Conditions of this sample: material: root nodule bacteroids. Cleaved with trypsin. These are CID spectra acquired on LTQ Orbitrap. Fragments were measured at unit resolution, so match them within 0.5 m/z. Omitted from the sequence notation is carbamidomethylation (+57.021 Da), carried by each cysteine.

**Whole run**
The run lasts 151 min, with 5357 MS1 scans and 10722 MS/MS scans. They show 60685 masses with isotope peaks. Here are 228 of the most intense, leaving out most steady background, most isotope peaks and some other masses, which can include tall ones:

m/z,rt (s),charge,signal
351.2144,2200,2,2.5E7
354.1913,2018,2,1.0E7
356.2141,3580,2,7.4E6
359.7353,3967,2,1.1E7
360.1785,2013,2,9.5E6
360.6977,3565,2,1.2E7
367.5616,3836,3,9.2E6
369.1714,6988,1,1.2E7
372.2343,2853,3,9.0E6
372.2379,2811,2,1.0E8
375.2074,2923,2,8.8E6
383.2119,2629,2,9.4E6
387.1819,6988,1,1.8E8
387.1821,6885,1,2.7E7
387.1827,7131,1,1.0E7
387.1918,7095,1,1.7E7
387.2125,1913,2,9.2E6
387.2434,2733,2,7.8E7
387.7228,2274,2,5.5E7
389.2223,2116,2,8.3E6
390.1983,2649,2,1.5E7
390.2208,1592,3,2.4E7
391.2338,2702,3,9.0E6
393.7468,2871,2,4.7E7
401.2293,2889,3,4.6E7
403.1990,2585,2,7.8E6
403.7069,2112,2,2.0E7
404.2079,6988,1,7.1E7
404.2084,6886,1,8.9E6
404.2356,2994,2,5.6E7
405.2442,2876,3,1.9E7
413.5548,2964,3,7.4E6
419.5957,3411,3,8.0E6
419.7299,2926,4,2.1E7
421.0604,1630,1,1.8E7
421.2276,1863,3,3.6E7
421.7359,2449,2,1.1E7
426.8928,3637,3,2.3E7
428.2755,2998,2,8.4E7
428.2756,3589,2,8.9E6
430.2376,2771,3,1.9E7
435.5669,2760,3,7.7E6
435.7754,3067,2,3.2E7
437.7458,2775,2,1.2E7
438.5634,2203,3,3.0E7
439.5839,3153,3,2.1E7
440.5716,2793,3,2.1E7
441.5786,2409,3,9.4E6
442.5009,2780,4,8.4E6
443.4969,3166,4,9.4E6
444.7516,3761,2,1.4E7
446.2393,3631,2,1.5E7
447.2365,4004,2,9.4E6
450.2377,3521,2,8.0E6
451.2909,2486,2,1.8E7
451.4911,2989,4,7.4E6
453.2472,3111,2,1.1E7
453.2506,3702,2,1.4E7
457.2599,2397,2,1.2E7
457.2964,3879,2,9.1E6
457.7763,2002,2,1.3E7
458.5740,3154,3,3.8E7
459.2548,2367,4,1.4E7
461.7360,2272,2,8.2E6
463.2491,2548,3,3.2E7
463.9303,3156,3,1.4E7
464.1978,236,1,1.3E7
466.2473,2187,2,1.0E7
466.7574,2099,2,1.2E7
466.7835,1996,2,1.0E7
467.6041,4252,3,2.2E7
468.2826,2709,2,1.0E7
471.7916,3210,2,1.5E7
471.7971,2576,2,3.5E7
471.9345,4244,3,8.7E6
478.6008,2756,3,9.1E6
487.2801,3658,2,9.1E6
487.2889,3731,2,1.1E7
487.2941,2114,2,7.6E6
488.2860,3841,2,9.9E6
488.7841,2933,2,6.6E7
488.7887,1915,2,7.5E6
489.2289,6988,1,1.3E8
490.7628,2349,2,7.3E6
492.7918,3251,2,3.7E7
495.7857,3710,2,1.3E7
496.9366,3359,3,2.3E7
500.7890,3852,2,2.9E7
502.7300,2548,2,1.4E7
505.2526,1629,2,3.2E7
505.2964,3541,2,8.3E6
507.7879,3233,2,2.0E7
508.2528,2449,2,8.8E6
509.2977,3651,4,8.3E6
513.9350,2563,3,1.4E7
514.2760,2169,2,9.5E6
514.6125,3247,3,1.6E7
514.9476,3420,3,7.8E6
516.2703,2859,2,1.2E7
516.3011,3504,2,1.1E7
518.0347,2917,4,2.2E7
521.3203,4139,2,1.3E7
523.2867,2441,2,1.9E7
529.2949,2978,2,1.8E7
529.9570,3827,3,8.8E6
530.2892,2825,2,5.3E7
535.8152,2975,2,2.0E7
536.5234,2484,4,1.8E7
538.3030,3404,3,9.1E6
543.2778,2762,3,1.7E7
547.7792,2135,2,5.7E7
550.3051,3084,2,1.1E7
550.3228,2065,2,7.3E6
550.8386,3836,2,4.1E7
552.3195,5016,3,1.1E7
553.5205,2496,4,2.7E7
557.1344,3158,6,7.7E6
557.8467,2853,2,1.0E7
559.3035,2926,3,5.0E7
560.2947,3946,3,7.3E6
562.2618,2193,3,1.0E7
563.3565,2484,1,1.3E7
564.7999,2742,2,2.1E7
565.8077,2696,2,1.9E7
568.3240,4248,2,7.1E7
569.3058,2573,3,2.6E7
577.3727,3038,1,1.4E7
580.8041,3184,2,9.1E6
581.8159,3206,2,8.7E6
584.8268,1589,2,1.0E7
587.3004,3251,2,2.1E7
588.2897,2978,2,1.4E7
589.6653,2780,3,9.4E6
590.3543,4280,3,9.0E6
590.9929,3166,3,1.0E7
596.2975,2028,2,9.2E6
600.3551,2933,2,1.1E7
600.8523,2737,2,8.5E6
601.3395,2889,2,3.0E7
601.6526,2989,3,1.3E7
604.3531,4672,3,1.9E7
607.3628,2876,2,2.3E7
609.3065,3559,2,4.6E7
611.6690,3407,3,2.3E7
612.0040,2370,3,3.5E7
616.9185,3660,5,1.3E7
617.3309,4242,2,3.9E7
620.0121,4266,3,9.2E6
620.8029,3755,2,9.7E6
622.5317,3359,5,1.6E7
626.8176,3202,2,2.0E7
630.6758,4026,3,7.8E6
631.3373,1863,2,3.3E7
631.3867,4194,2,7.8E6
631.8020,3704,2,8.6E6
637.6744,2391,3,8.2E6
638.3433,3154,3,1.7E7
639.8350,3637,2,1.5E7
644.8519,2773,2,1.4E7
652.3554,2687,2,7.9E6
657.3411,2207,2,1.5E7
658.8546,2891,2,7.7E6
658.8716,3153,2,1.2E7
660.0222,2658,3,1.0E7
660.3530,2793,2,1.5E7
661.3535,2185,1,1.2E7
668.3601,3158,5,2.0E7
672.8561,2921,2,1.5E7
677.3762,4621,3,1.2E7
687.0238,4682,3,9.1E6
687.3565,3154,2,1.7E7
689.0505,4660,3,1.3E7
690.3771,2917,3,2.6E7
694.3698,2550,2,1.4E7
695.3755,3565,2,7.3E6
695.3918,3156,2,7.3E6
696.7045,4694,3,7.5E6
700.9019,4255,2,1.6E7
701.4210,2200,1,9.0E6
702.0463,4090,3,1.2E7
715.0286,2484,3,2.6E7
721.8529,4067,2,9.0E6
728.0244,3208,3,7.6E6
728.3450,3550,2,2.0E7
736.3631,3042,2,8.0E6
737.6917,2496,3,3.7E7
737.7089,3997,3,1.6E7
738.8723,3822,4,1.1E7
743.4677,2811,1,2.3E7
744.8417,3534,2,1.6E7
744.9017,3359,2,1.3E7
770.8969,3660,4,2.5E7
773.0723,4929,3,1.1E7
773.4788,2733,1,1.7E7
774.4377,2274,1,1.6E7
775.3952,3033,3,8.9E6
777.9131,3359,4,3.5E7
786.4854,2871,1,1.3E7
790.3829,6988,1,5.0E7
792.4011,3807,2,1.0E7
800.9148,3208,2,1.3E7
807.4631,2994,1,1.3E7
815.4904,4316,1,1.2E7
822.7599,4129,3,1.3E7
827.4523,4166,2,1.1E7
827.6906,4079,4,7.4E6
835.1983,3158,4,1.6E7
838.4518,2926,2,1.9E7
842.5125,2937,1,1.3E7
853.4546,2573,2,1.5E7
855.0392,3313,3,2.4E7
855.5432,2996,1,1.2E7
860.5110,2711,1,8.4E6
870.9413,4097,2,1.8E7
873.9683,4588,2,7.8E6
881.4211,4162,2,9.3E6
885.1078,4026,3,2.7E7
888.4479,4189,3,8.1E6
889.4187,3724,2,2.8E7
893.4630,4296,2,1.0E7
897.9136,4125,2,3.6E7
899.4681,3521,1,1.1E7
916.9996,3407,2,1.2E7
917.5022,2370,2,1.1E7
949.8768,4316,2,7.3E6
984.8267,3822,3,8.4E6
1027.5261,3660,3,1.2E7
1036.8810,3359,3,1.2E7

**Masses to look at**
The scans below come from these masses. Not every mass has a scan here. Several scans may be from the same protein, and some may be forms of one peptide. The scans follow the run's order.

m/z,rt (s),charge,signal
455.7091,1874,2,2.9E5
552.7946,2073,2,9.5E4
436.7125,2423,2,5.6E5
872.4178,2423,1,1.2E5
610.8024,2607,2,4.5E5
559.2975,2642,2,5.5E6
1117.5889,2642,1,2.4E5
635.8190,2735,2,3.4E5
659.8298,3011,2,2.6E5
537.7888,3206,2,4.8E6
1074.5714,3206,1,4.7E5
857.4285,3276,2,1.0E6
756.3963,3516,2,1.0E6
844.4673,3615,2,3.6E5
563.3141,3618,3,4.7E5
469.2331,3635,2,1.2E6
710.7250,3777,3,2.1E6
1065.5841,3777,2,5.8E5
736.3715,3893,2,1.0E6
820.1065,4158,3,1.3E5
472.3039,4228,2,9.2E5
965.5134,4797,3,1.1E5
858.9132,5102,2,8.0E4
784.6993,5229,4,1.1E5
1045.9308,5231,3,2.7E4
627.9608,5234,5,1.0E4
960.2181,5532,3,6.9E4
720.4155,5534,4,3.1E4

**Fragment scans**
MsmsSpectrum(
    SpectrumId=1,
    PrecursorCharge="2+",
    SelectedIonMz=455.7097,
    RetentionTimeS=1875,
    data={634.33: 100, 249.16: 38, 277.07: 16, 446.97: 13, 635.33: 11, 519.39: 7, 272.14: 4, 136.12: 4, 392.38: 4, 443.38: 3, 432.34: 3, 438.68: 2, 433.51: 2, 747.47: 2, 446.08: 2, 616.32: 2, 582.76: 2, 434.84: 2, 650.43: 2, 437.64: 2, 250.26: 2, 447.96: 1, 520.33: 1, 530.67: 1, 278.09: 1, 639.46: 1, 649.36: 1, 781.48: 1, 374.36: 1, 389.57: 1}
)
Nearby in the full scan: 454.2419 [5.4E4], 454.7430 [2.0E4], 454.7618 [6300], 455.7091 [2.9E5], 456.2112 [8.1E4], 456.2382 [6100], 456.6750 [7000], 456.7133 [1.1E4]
Assigned peaks: a2 = 249.16; y2 = 272.14; b2 = 277.07; b3 = 392.38; y3 = 432.34; precursor-H2O^2 = 446.97; y4 = 519.39; y4 M+1 = 520.33; y5 = 634.33; y5 M+1 = 635.33; y6 = 747.47
Putative IDs:
#1 YIDSCPR	good, 90%

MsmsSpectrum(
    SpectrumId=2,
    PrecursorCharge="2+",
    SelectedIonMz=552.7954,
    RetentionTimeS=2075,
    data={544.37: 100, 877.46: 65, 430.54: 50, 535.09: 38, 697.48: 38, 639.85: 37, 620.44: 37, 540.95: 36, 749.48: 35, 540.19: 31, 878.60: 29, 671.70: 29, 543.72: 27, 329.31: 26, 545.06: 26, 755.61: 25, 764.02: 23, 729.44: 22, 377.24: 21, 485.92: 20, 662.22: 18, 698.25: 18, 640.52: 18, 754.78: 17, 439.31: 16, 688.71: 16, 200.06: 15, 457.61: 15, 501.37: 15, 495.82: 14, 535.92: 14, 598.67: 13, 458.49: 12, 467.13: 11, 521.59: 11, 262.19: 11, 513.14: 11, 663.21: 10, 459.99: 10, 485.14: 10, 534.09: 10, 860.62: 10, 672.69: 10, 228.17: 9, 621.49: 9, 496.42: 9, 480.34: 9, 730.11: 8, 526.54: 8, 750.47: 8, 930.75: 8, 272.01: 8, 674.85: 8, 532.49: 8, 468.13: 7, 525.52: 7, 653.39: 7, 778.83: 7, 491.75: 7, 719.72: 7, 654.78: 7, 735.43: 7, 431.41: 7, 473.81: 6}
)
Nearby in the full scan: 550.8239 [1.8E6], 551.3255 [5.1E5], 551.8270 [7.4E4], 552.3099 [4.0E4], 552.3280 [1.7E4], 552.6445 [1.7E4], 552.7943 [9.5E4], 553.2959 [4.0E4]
Assigned peaks: a2 = 200.06; b2 = 228.17; y3 = 329.31; y7^2 or y4-H2O = 439.31; b4 = 485.14; y8^2 = 495.82; precursor-H2O^2 = 543.72; y5 = 620.44; y5 M+1 = 621.49; y6 = 749.48; y6 M+1 = 750.47; y7 = 877.46; y7 M+1 = 878.60
Putative IDs:
#1 NIQEYKGPR	firm, 99%

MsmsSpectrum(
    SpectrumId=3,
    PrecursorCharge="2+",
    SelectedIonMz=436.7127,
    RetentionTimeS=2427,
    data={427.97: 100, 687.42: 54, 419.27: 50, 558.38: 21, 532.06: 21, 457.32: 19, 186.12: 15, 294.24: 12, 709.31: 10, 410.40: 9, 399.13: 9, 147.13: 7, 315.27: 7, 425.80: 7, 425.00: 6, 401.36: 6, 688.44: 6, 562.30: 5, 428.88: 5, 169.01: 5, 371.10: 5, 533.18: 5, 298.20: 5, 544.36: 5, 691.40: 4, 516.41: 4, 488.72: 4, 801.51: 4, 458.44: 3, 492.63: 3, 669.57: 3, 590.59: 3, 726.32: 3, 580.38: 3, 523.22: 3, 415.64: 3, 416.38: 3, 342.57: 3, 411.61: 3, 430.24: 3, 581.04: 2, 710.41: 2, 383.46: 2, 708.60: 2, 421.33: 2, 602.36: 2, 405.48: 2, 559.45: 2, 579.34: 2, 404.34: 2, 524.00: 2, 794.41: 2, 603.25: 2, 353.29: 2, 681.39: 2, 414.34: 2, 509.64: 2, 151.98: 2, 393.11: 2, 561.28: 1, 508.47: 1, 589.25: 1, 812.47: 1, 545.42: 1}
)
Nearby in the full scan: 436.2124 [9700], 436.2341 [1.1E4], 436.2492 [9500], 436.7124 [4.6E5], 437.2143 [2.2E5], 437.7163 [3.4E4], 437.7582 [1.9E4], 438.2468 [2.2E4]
Assigned peaks: y1 = 147.13; b2 = 186.12; y2 = 294.24; b3-NH3 = 298.20; b3 = 315.27; b4-NH3 = 399.13; b4 = 416.38; precursor-H2O^2 = 427.97; y3 = 457.32; y3 M+1 = 458.44; y4 = 558.38; y4 M+1 = 559.45; b5-NH3 = 562.30; b5 = 579.34; y5 = 687.42; y5 M+1 = 688.44; b6-NH3 = 709.31; b6-NH3 M+1 = 710.41; b6 = 726.32; y6 = 801.51
Putative IDs:
#1 ANETYFK	good, 90%

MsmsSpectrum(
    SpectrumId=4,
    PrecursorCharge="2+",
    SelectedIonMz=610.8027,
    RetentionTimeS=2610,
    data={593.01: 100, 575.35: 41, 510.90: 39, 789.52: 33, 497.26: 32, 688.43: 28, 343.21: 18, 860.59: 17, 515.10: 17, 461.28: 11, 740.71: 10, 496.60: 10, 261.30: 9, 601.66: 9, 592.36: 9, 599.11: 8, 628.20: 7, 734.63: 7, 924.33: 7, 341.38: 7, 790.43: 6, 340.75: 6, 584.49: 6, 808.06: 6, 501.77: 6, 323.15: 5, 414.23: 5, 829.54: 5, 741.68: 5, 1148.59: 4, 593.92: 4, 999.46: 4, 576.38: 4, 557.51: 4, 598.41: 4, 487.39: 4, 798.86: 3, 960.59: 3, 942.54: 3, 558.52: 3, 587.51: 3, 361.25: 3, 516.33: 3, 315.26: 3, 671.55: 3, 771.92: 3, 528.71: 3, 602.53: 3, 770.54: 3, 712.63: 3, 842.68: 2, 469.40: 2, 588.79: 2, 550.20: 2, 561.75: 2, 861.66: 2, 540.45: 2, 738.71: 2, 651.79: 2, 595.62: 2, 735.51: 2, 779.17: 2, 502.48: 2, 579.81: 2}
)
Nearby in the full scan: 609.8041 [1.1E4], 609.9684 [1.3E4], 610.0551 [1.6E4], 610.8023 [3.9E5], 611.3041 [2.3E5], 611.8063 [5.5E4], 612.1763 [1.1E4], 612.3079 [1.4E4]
Assigned peaks: y3 = 261.30; b3-H2O = 343.21; b3 = 361.25; b4-H2O = 414.23; y5 = 461.28; y10^2 = 510.90; b5-H2O = 515.10; y6 = 575.35; y6 M+1 = 576.38; precursor-H2O^2 = 601.66; y7 = 688.43; y8 = 789.52; y8 M+1 = 790.43; y9 = 860.59; y9 M+1 = 861.66; b9-H2O = 942.54; b9 = 960.59; b10-H2O = 999.46
Putative IDs:
#1 EACATINSLGGK	firm, 99%

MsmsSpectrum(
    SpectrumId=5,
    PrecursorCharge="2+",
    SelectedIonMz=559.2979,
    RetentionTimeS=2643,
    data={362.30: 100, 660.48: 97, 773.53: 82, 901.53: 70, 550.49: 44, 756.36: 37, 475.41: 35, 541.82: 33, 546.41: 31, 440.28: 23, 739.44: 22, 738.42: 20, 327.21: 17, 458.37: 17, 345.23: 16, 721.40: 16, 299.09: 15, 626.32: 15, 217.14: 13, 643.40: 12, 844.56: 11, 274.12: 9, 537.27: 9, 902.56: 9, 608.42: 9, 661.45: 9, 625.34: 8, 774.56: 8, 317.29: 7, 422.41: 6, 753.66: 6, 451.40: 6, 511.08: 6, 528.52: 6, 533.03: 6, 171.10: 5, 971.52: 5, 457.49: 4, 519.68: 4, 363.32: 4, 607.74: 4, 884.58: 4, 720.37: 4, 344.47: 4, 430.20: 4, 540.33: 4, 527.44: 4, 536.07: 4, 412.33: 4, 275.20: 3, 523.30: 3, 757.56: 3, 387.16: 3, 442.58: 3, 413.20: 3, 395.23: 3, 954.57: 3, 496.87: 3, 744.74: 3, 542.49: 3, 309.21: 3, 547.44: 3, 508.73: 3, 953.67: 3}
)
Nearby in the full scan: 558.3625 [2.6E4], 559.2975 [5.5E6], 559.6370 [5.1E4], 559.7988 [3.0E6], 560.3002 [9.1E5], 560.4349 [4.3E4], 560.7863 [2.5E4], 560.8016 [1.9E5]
Assigned peaks: b2 = 217.14; b3 = 274.12; y2 = 275.20; a4 = 317.29; b4-H2O = 327.21; b4 = 345.23; y3 = 362.30; y3 M+1 = 363.32; b5-H2O = 440.28; y9^2 = 451.40; b5 or y4-NH3 = 458.37; y4 = 475.41; y5 = 546.41; y5 M+1 = 547.44; precursor-H2O^2 = 550.49; b7-H2O = 625.34; b7-NH3 = 626.32; b7 = 643.40; y6 = 660.48; y6 M+1 = 661.45; b8-H2O = 738.42; b8-NH3 = 739.44; b8 = 756.36; b8 M+1 = 757.56; y7 = 773.53; y7 M+1 = 774.56; y8 = 844.56; y9-NH3 = 884.58; y9 = 901.53; y9 M+1 = 902.56; b10-NH3 = 954.57; b10 = 971.52
Putative IDs:
#1 TDGALNAISQK	firm, 99%

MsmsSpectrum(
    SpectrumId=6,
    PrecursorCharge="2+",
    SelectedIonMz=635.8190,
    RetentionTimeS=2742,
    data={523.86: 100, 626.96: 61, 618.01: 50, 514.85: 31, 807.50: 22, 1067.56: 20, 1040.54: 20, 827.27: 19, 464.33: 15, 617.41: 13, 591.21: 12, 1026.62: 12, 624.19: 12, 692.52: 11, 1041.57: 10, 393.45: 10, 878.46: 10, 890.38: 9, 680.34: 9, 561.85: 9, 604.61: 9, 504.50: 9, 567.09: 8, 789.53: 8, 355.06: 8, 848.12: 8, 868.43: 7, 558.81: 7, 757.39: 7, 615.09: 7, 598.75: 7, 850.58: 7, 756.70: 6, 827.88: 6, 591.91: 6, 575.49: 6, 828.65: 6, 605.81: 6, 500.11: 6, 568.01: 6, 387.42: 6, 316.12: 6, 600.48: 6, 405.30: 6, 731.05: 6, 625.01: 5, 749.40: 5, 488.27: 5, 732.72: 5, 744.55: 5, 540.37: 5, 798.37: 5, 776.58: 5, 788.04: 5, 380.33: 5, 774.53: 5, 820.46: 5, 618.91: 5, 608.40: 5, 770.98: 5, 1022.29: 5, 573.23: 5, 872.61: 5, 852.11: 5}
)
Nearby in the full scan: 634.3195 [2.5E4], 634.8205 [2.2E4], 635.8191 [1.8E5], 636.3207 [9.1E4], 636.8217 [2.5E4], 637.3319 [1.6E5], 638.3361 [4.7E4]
Assigned peaks: b4 = 393.45; b5 = 464.33; y5 = 504.50; y11-H2O^2 = 514.85; y11^2 = 523.86; y6 = 591.21; precursor-H2O^2 = 626.96; b7 = 680.34; y7 = 692.52; b8-H2O = 749.40; y8-H2O = 789.53; y8 = 807.50; b9-H2O = 850.58; b9 = 868.43; y9 = 878.46; b11 = 1067.56
Putative IDs:
#1 (-17.03)-QLPAADTSTQAGK	firm, 99%

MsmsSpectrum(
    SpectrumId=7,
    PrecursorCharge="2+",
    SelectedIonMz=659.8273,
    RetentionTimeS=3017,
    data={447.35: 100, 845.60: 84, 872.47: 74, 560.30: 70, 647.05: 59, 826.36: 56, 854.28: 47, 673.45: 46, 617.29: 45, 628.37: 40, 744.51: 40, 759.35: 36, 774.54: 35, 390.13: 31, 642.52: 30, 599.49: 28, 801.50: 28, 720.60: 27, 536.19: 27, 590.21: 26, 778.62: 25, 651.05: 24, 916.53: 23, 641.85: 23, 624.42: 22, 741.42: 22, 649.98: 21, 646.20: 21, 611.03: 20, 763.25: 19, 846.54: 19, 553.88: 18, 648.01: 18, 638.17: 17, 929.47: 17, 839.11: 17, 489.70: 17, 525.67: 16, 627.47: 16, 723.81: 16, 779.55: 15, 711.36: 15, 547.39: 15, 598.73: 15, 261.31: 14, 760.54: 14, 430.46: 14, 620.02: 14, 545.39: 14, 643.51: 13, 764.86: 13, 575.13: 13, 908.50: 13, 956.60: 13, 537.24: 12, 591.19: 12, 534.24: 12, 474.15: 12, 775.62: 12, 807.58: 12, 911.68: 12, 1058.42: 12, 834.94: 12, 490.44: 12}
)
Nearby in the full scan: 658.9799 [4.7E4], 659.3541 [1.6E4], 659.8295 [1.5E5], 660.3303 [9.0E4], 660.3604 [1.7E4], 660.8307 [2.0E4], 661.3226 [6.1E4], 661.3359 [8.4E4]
Assigned peaks: y2 = 261.31; y3 = 390.13; y4 = 447.35; b5 = 474.15; y5 = 560.30; b7 = 646.20; precursor-H2O^2 = 651.05; y6 = 673.45; b8-H2O = 741.42; y7 = 744.51; b8 = 759.35; b8 M+1 = 760.54; y8 = 845.60; y8 M+1 = 846.54; b9 = 872.47; y9 = 916.53; b10 = 929.47
Putative IDs:
#1 SADEATALIGENK	firm, 99%

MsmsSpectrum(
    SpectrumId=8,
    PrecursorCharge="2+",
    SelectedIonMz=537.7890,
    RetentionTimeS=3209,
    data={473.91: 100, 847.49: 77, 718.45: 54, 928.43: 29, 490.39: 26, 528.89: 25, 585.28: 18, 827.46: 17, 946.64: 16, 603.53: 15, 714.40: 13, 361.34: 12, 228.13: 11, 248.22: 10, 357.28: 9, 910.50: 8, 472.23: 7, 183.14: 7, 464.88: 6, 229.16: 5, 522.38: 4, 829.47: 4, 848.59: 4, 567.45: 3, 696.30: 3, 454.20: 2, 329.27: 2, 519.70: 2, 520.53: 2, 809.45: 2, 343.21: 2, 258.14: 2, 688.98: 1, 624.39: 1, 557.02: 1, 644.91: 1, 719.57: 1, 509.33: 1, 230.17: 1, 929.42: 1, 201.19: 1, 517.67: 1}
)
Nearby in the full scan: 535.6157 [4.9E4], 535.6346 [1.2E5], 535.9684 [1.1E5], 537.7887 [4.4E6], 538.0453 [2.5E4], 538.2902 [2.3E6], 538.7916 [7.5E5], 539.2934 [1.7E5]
Assigned peaks: b3 = 228.13; y2 = 248.22; a4 = 329.27; b4 = 357.28; y3 = 361.34; b5-H2O = 454.20; b5 = 472.23; y8^2 = 473.91; y4 = 490.39; precursor-H2O^2 = 528.89; b6-H2O = 567.45; b6 = 585.28; y5 = 603.53; b7-H2O = 696.30; b7 = 714.40; y6 = 718.45; y6 M+1 = 719.57; b8-H2O = 809.45; b8 = 827.46; y7-H2O = 829.47; y7 = 847.49; y7 M+1 = 848.59; b9-H2O = 910.50; b9 = 928.43; b9 M+1 = 929.42; y8 = 946.64
Putative IDs:
#1 GAVEDLELTK	firm, 99%

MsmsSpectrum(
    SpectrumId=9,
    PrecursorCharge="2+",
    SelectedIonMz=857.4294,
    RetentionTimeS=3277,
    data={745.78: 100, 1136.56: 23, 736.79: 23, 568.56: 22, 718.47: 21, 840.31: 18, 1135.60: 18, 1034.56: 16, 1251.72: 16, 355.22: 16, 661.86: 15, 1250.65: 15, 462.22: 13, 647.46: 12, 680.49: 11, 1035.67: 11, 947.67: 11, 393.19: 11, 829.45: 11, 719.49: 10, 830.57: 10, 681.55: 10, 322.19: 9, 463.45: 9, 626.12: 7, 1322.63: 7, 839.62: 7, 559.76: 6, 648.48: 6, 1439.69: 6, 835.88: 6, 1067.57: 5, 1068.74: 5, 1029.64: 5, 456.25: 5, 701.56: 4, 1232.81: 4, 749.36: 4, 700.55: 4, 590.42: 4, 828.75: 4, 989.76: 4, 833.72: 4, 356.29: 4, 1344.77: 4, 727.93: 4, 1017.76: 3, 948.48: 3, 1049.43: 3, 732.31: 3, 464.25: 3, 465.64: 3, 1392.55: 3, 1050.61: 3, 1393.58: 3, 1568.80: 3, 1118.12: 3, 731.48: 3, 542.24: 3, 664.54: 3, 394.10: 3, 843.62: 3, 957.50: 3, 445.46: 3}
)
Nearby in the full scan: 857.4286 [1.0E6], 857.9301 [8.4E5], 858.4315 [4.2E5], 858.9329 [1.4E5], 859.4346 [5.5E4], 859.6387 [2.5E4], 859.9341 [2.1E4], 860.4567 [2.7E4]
Compared with scan 6, this peptide measures about 443.22 Da heavier. Shared peaks include that scan's b4, b5, b7 and b11. Moved by the same mass, divided by the ion's charge: scan 6's y5 to 947.67 (y8 here), y6 to 1034.56 (y9 here), y7 to 1135.60 (y10 here), y8 to 1250.65 (y11 here), y11^2 to 745.78 (y14^2 here).
Assigned peaks: b3 = 322.19; b4 = 393.19; b4 M+1 = 394.10; y3 = 462.22; b5 = 464.25; y10^2 = 568.56; y4 = 590.42; y5 = 647.46; y5 M+1 = 648.48; b7 = 680.49; y6 = 718.47; y6 M+1 = 719.49; y14^2 = 745.78; b8-H2O = 749.36; y7-NH3 = 829.45; y8 = 947.67; y8 M+1 = 948.48; y9 = 1034.56; y9 M+1 = 1035.67; b11-H2O = 1049.43; b11 = 1067.57; y10 = 1135.60; y11 = 1250.65
Putative IDs:
#1 (-17.03)-QLPAADTSTQAGKWEK	firm, 99%

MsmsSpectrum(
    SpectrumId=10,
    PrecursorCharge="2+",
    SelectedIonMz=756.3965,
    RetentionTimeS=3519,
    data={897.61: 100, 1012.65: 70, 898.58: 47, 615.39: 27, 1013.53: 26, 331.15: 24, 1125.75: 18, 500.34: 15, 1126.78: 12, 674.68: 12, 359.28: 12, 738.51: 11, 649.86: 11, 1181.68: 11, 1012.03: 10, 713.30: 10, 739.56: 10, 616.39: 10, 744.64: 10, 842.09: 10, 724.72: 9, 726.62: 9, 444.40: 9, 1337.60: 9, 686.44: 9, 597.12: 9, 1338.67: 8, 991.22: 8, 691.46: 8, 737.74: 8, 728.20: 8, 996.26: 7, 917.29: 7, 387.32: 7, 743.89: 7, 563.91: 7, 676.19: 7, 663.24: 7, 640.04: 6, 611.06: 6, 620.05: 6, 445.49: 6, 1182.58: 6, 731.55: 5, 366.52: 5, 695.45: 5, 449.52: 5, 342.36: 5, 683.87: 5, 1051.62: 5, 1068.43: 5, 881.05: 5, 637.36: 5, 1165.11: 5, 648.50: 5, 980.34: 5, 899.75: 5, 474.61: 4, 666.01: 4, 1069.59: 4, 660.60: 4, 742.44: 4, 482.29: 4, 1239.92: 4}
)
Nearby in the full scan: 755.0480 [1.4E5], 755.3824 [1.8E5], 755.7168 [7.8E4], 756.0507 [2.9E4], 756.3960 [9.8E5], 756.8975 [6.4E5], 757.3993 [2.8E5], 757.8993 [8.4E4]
Assigned peaks: y3 = 331.15; a4 = 359.28; b4 = 387.32; y4 = 444.40; y8^2 = 449.52; b5-H2O = 482.29; b5 = 500.34; b6 = 615.39; b6 M+1 = 616.39; y11^2 = 620.05; y6 = 686.44; b7-NH3 = 695.45; y8 = 897.61; y8 M+1 = 898.58; y9 = 1012.65; y9 M+1 = 1013.53; b10-NH3 = 1051.62; y10 = 1125.75; y10 M+1 = 1126.78; b11 = 1181.68; b11 M+1 = 1182.58
Putative IDs:
#1 ASDILDPNNQIGVR	firm, 99%

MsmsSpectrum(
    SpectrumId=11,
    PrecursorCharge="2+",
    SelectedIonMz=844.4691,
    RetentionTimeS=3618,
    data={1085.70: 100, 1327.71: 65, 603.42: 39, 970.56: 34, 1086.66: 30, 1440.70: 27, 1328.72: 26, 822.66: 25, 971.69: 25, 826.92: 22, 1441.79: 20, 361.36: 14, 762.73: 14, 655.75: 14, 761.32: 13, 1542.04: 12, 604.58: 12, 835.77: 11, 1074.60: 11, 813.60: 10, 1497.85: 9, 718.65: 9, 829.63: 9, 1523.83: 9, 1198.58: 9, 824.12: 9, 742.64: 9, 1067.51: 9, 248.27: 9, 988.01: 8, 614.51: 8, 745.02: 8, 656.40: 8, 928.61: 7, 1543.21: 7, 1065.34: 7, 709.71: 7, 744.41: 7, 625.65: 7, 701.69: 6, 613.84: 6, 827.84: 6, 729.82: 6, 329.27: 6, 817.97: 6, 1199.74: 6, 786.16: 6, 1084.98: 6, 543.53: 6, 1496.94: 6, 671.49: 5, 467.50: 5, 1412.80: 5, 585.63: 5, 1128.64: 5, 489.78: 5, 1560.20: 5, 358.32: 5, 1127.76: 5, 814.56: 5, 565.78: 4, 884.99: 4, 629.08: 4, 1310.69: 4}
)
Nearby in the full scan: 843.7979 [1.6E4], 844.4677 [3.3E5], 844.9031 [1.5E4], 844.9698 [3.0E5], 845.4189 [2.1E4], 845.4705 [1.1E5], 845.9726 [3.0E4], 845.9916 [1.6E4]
Relative to scan 8, the neutral mass is about 613.36 Da heavier. The peaks in common include that scan's y2, y3, y5 and y6. Shifted by that mass: that scan's b4 to 970.56 (b10 here), b5 to 1085.70 (b11 here), b6 to 1198.58 (b12 here), b7 to 1327.71 (b13 here), b8 to 1440.70 (b14 here).
Assigned peaks: y2 = 248.27; a4 = 329.27; y3 = 361.36; y5 = 603.42; y5 M+1 = 604.58; b6 = 614.51; b7 = 671.49; y6 = 718.65; b8 = 742.64; y14^2 = 744.41; a9 = 813.60; precursor-H2O^2 = 835.77; y8-H2O = 928.61; b10 = 970.56; b10 M+1 = 971.69; b11-H2O = 1067.51; y10 = 1074.60; b11 = 1085.70; b11 M+1 = 1086.66; b12 = 1198.58; b12 M+1 = 1199.74; b13-NH3 = 1310.69; b13 = 1327.71; b13 M+1 = 1328.72; b14 = 1440.70; b14 M+1 = 1441.79; b15-H2O = 1523.83; b15 = 1542.04; b15 M+1 = 1543.21
Putative IDs:
#1 SIGVTRGAVEDLELTK	firm, 99%

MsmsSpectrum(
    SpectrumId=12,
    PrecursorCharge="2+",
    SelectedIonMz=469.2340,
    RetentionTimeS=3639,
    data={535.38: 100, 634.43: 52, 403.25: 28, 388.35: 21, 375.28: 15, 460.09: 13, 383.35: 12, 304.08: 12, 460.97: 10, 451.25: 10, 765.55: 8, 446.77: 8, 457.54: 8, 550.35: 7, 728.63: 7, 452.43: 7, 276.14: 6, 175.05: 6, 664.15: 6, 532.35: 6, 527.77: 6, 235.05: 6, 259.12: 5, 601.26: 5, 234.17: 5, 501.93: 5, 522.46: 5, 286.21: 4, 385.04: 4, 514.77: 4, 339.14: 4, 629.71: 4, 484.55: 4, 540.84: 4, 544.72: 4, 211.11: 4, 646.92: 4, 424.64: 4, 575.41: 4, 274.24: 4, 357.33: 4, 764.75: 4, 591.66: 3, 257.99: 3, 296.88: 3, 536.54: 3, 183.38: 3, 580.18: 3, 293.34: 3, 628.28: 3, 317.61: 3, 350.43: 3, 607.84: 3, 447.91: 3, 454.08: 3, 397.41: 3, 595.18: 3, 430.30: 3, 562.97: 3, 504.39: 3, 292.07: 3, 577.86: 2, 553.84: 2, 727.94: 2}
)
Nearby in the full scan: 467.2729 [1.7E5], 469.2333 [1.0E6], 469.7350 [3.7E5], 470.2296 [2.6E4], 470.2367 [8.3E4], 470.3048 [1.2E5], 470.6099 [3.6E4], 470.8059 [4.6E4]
Assigned peaks: y1 = 175.05; y2 = 274.24; a3 = 276.14; b3-H2O = 286.21; b3 = 304.08; a4 = 375.28; y6^2 = 383.35; y3 = 388.35; b4 = 403.25; precursor-H2O^2 = 460.09; b5-H2O = 532.35; y4 = 535.38; y4 M+1 = 536.54; b5 = 550.35; y5 = 634.43; y6 = 765.55
Putative IDs:
#1 DGMVFNVR	firm, 99%

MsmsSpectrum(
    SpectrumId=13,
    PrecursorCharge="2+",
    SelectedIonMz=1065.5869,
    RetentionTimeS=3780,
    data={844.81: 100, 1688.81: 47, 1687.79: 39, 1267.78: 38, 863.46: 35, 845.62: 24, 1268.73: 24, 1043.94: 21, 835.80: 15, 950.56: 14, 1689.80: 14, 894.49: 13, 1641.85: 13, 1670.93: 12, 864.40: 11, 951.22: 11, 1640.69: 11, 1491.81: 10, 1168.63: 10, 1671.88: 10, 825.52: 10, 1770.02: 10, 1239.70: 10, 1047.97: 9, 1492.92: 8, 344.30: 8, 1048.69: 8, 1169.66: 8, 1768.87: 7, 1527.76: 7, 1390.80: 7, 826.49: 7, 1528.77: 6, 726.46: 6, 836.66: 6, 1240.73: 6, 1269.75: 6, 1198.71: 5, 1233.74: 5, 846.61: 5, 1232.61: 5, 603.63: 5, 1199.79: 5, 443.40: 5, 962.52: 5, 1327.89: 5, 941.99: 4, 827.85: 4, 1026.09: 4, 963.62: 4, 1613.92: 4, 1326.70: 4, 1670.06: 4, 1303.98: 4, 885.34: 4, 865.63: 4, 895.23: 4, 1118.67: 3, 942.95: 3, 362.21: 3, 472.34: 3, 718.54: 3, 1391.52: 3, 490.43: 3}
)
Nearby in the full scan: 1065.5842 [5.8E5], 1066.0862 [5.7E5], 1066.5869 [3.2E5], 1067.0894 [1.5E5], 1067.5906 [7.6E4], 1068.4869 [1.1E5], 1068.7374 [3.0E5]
Assigned peaks: b3 = 344.30; y3 = 362.21; b4 = 443.40; y4-H2O = 472.34; y4 = 490.43; y15^2 = 844.81; y7 = 863.46; y7 M+1 = 864.40; y16^2 = 894.49; y17^2 = 950.56; y8 = 962.52; y9 = 1118.67; b11 = 1168.63; b11 M+1 = 1169.66; y10 = 1232.61; a12 = 1239.70; b12 = 1267.78; b12 M+1 = 1268.73; y12 = 1390.80; y13 = 1491.81; y13 M+1 = 1492.92; b14 = 1527.76; b14 M+1 = 1528.77; b15 = 1640.69; b15 M+1 = 1641.85; y15-H2O = 1670.06; y15-NH3 = 1670.93; y15-NH3 M+1 = 1671.88; y15 = 1687.79; y15 M+1 = 1688.81; y16-NH3 = 1770.02
Putative IDs:
#1 TELVPVTSANRVPYLQTNK	firm, 99%

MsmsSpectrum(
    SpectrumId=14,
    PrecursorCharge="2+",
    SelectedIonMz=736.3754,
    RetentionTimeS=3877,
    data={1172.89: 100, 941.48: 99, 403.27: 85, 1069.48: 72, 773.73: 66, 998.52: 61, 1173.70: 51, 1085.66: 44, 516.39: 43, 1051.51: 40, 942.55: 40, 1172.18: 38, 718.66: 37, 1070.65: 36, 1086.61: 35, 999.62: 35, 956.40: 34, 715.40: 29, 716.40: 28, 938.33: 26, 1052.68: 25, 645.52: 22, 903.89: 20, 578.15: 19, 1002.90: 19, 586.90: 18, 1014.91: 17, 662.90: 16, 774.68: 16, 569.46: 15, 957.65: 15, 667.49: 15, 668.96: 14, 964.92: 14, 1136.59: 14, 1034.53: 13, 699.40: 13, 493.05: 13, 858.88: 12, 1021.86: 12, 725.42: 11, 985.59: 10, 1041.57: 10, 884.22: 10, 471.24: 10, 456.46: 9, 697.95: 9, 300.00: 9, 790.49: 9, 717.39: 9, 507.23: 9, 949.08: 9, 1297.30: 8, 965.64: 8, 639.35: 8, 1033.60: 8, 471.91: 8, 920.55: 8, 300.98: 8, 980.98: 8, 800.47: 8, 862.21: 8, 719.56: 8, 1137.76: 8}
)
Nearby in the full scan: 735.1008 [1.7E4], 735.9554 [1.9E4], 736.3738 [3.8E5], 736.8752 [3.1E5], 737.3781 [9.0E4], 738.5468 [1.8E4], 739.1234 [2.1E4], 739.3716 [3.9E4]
Assigned peaks: b2 = 300.00; y3 = 403.27; y9^2 = 471.24; y4 = 516.39; y12^2 = 586.90; y5 = 645.52; b7 = 699.40; y7 = 773.73; y7 M+1 = 774.68; b10-H2O = 938.33; y9 = 941.48; y9 M+1 = 942.55; b10 = 956.40; y10 = 998.52; y10 M+1 = 999.62; b11-H2O = 1051.51; b11-H2O M+1 = 1052.68; b11 = 1069.48; b11 M+1 = 1070.65; y11 = 1085.66; y11 M+1 = 1086.61; y12 = 1172.89; y12 M+1 = 1173.70
Putative IDs:
#1 IWSSGPAGAEIPMR	tentative, 50%
#2 LWSSGPAGAEIPMR	tentative, 50%
The I/L forms fit the peaks equally well.

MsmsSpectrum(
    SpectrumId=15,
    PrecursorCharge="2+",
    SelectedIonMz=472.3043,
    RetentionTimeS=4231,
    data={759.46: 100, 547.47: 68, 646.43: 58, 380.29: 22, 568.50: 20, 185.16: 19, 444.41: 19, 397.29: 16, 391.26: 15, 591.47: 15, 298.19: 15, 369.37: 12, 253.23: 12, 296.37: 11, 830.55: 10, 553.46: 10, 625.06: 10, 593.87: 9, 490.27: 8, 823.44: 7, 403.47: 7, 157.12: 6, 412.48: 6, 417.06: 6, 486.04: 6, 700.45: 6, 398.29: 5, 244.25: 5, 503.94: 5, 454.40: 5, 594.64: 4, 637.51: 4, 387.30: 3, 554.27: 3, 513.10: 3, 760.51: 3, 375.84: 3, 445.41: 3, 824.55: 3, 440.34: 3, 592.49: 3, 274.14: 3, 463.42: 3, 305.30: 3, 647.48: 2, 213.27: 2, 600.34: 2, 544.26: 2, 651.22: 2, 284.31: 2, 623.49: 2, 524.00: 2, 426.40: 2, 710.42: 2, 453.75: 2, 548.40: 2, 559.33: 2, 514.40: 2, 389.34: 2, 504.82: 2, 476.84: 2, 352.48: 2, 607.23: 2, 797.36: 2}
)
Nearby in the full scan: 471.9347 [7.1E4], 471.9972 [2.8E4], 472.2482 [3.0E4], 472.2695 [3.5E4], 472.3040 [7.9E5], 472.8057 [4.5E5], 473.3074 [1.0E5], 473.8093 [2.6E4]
Assigned peaks: a2 = 157.12; b2 = 185.16; y2 = 244.25; b3 = 298.19; y7^2 or b4-NH3 = 380.29; y3 = 391.26; b4 = 397.29; b4 M+1 = 398.29; b5 = 454.40; precursor-H2O^2 = 463.42; y4 = 490.27; y5 = 547.47; y5 M+1 = 548.40; b6 = 553.46; b6 M+1 = 554.27; y6 = 646.43; y6 M+1 = 647.48; b7 = 700.45; y7 = 759.46; y7 M+1 = 760.51; y8 = 830.55
Putative IDs:
#1 IAIVGVFPK	firm, 99%

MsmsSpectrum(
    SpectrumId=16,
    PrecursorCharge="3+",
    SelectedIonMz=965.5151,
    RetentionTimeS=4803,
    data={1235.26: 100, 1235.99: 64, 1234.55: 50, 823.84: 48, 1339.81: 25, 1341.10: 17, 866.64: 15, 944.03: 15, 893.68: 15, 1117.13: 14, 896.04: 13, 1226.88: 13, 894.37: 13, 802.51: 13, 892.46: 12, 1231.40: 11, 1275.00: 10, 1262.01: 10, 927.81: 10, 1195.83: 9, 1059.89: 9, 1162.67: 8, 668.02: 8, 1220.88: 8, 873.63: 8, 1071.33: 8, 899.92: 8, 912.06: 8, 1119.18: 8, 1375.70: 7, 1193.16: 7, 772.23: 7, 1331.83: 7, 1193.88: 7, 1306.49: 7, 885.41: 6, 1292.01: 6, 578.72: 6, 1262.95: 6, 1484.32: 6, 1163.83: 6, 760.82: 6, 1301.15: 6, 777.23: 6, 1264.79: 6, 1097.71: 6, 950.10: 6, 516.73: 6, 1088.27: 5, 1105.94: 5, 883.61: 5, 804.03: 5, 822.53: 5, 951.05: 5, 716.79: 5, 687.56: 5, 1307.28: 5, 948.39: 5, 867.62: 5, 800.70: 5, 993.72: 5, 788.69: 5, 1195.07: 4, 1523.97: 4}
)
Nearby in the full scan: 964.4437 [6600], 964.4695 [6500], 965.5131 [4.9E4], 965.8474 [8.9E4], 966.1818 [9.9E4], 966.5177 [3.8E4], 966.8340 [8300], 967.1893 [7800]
Assigned peaks: y22^3 = 823.84; y16^2 = 892.46; y24^3 = 893.68; y19^2 = 1071.33; y10 = 1162.67; y10 M+1 = 1163.83; y22^2 = 1234.55; b24^2 = 1301.15; y24^2 = 1339.81
Putative IDs:
#1 SEPIPETNNEPVKVVVGENLQDIVFK	good, 90%

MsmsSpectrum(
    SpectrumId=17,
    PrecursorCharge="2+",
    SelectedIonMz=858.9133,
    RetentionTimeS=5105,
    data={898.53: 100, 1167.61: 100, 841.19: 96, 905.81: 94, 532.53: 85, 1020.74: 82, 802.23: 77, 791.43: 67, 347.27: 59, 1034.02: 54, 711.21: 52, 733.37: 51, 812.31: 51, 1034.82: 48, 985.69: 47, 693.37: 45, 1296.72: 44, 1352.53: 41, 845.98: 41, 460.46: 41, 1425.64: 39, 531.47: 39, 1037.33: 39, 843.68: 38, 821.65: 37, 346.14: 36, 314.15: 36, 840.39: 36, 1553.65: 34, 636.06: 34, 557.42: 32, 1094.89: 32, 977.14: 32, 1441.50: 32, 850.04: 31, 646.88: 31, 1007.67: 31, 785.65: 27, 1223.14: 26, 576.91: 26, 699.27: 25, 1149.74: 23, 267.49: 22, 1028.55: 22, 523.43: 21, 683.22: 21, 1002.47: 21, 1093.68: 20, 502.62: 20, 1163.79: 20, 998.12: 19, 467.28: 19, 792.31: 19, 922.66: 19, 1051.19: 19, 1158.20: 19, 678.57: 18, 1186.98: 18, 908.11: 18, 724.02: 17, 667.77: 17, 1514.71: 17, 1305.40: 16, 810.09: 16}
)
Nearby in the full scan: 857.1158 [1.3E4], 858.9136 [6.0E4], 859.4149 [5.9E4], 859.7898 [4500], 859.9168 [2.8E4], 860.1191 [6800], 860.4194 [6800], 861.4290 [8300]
Assigned peaks: y3 = 347.27; y4 = 460.46; y5 = 531.47; y14^2 = 785.65; y7 = 791.43; y7 M+1 = 792.31; b7 = 812.31; precursor-H2O^2 = 850.04; y8 = 905.81; y9-H2O = 1002.47; y9 = 1020.74; y10-H2O = 1149.74; y10 = 1167.61; y11 = 1296.72; y12 = 1425.64
Putative IDs:
#1 FSGEEFDNFIALAEK	firm, 99%

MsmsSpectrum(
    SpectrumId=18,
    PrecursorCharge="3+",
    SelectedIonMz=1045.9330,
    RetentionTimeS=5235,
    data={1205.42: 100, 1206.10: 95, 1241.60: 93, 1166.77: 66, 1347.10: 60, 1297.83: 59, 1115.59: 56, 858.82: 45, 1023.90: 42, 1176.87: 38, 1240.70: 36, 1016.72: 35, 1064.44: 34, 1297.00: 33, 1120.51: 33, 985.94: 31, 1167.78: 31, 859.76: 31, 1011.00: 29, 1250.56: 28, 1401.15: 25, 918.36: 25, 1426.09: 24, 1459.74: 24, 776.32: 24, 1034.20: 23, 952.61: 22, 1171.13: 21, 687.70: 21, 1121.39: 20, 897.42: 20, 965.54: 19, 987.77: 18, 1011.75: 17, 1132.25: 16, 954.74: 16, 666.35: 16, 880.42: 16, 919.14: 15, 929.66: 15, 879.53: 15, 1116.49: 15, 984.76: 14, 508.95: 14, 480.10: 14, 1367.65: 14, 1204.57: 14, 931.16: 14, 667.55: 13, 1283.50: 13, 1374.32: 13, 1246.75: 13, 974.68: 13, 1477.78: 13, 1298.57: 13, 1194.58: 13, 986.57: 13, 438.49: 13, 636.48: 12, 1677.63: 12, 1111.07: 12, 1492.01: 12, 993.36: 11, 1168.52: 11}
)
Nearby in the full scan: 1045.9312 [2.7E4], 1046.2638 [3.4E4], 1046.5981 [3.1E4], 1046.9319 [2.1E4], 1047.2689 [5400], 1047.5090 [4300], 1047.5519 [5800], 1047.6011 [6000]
Assigned peaks: y9^2 = 508.95; y7 = 858.82; y7 M+1 = 859.76; b10-H2O or b18-H2O^2 = 879.53; b10 = 897.42; y8 = 929.66; y28^3 = 984.76; y18^2 = 985.94; b20^2 or b11 = 1011.00; y9 = 1016.72; y10 = 1115.59; y10 M+1 = 1116.49; y20^2 = 1120.51; b12 = 1166.77; b12 M+1 = 1167.78; y21^2 = 1176.87; y22^2 = 1205.42; y23^2 = 1240.70; y11 = 1246.75; y25^2 = 1347.10; y27^2 = 1426.09; y13 = 1459.74
Putative IDs:
#1 ALTSAVLAGLIRPQVADVNMVSAPIMIKEK	firm, 99%

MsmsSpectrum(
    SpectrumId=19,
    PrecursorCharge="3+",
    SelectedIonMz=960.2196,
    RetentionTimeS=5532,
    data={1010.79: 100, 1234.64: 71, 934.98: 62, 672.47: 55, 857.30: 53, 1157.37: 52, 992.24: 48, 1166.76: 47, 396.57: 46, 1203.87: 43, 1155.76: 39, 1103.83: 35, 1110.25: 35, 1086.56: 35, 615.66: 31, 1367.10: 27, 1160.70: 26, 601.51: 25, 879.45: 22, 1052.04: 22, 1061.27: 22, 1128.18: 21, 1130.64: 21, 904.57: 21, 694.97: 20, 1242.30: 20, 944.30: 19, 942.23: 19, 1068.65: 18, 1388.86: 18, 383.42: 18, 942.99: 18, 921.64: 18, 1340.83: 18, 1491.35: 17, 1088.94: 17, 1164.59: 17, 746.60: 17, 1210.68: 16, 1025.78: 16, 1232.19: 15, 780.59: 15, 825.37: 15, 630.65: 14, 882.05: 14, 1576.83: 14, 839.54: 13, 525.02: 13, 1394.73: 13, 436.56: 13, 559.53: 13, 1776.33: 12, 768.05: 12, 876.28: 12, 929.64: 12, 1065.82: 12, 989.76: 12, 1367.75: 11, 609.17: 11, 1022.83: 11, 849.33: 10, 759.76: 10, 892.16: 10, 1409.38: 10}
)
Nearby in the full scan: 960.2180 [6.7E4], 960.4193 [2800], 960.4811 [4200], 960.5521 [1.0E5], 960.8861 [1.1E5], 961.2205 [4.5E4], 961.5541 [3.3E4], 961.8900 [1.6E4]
Against scan 18, the neutral mass is about 257.14 Da lighter. The peaks in common include that scan's b12. Moved by the same mass, divided by the ion's charge: that scan's y7 to 601.51 (y5 here), y8 to 672.47 (y6 here), y9 to 759.76 (y7 here), y11 to 989.76 (y9 here), y18^2 to 857.30 (y16^2 here).
Assigned peaks: y5 = 601.51; y6 = 672.47; y13^2 = 694.97; y7 = 759.76; y16^2 = 857.30; y17^2 = 934.98; y9 = 989.76; b11 = 1010.79; y10 = 1103.83; b12 = 1166.76; b27^2 = 1367.10; y13 = 1388.86; b18 = 1776.33
Putative IDs:
#1 ALTSAVLAGLIRPQVADVNMVSAPIMIK	good, 90%

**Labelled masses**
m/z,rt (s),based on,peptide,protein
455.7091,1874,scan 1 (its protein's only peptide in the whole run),YIDSCPR,YMGG-like Gly-zipper domain-containing protein (A0A4Q1TGZ0) (rests on one peptide)
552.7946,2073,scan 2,NIQEYKGPR,Protein disulfide-isomerase (V7AV18)
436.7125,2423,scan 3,ANETYFK,-
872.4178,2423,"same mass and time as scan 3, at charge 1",ANETYFK,-
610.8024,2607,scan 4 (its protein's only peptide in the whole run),EACATINSLGGK,DUF995 domain-containing protein (A0A2K9Z6R6) (rests on one peptide)
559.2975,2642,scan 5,TDGALNAISQK,Amino acid ABC transporter substrate-binding protein (A0A179BKP7)
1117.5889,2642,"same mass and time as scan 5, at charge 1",TDGALNAISQK,Amino acid ABC transporter substrate-binding protein (A0A179BKP7)
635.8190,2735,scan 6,(-17.03)-QLPAADTSTQAGK,D-3-phosphoglycerate dehydrogenase (A0A154I836)
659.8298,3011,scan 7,SADEATALIGENK,Protein disulfide-isomerase (V7AV18)
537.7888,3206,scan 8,GAVEDLELTK,Amino acid ABC transporter substrate-binding protein (A0A179BKP7)
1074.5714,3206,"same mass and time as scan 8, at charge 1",GAVEDLELTK,Amino acid ABC transporter substrate-binding protein (A0A179BKP7)
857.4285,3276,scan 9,(-17.03)-QLPAADTSTQAGKWEK,D-3-phosphoglycerate dehydrogenase (A0A154I836)
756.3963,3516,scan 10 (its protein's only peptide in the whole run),ASDILDPNNQIGVR,Anti-sigma factor NepR domain-containing protein (A0A7W9ZYG6) (rests on one peptide)
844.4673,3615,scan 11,SIGVTRGAVEDLELTK,Amino acid ABC transporter substrate-binding protein (A0A179BKP7)
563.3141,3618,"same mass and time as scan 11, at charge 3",SIGVTRGAVEDLELTK,Amino acid ABC transporter substrate-binding protein (A0A179BKP7)
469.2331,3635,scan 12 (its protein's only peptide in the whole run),DGMVFNVR,Multi-ubiquitin domain-containing protein (A0A154IS69) (rests on one peptide)
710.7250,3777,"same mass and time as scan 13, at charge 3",TELVPVTSANRVPYLQTNK,Amino acid ABC transporter substrate-binding protein (A0A179BKP7)
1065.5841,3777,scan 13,TELVPVTSANRVPYLQTNK,Amino acid ABC transporter substrate-binding protein (A0A179BKP7)
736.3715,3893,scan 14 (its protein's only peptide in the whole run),IWSSGPAGAEIPMR (I or L uncertain),Putative serine protease (A0A2K9YZX9) (rests on one peptide)
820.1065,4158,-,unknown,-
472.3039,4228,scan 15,IAIVGVFPK,Protein disulfide-isomerase (V7AV18)
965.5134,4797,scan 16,SEPIPETNNEPVKVVVGENLQDIVFK,Protein disulfide-isomerase (V7AV18)
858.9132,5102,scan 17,FSGEEFDNFIALAEK,Protein disulfide-isomerase (V7AV18)
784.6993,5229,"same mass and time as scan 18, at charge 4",ALTSAVLAGLIRPQVADVNMVSAPIMIKEK,D-3-phosphoglycerate dehydrogenase (A0A154I836)
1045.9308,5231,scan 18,ALTSAVLAGLIRPQVADVNMVSAPIMIKEK,D-3-phosphoglycerate dehydrogenase (A0A154I836)
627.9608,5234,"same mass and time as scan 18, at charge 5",ALTSAVLAGLIRPQVADVNMVSAPIMIKEK,D-3-phosphoglycerate dehydrogenase (A0A154I836)
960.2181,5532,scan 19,ALTSAVLAGLIRPQVADVNMVSAPIMIK,D-3-phosphoglycerate dehydrogenase (A0A154I836)
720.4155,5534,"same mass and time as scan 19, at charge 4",ALTSAVLAGLIRPQVADVNMVSAPIMIK,D-3-phosphoglycerate dehydrogenase (A0A154I836)

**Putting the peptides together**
- Scans 2, 7, 15, 16 and 17: 5 peptides of Protein disulfide-isomerase (PHAVU_009G126800g, V7AV18, Phaseolus vulgaris). These scans cover residues 122-130, 152-188 and 368-393 of its 512 residues.
- Scans 5, 8, 11 and 13: 4 peptides of Amino acid ABC transporter substrate-binding protein (A4U53_03255, A0A179BKP7). These scans cover residues 76-94, 143-158 and 241-251 of its 261 residues.
- Scans 6, 9, 18 and 19: 4 peptides of D-3-phosphoglycerate dehydrogenase (A4A59_34450, A0A154I836). These scans cover residues 118-133 and 367-396 of its 531 residues.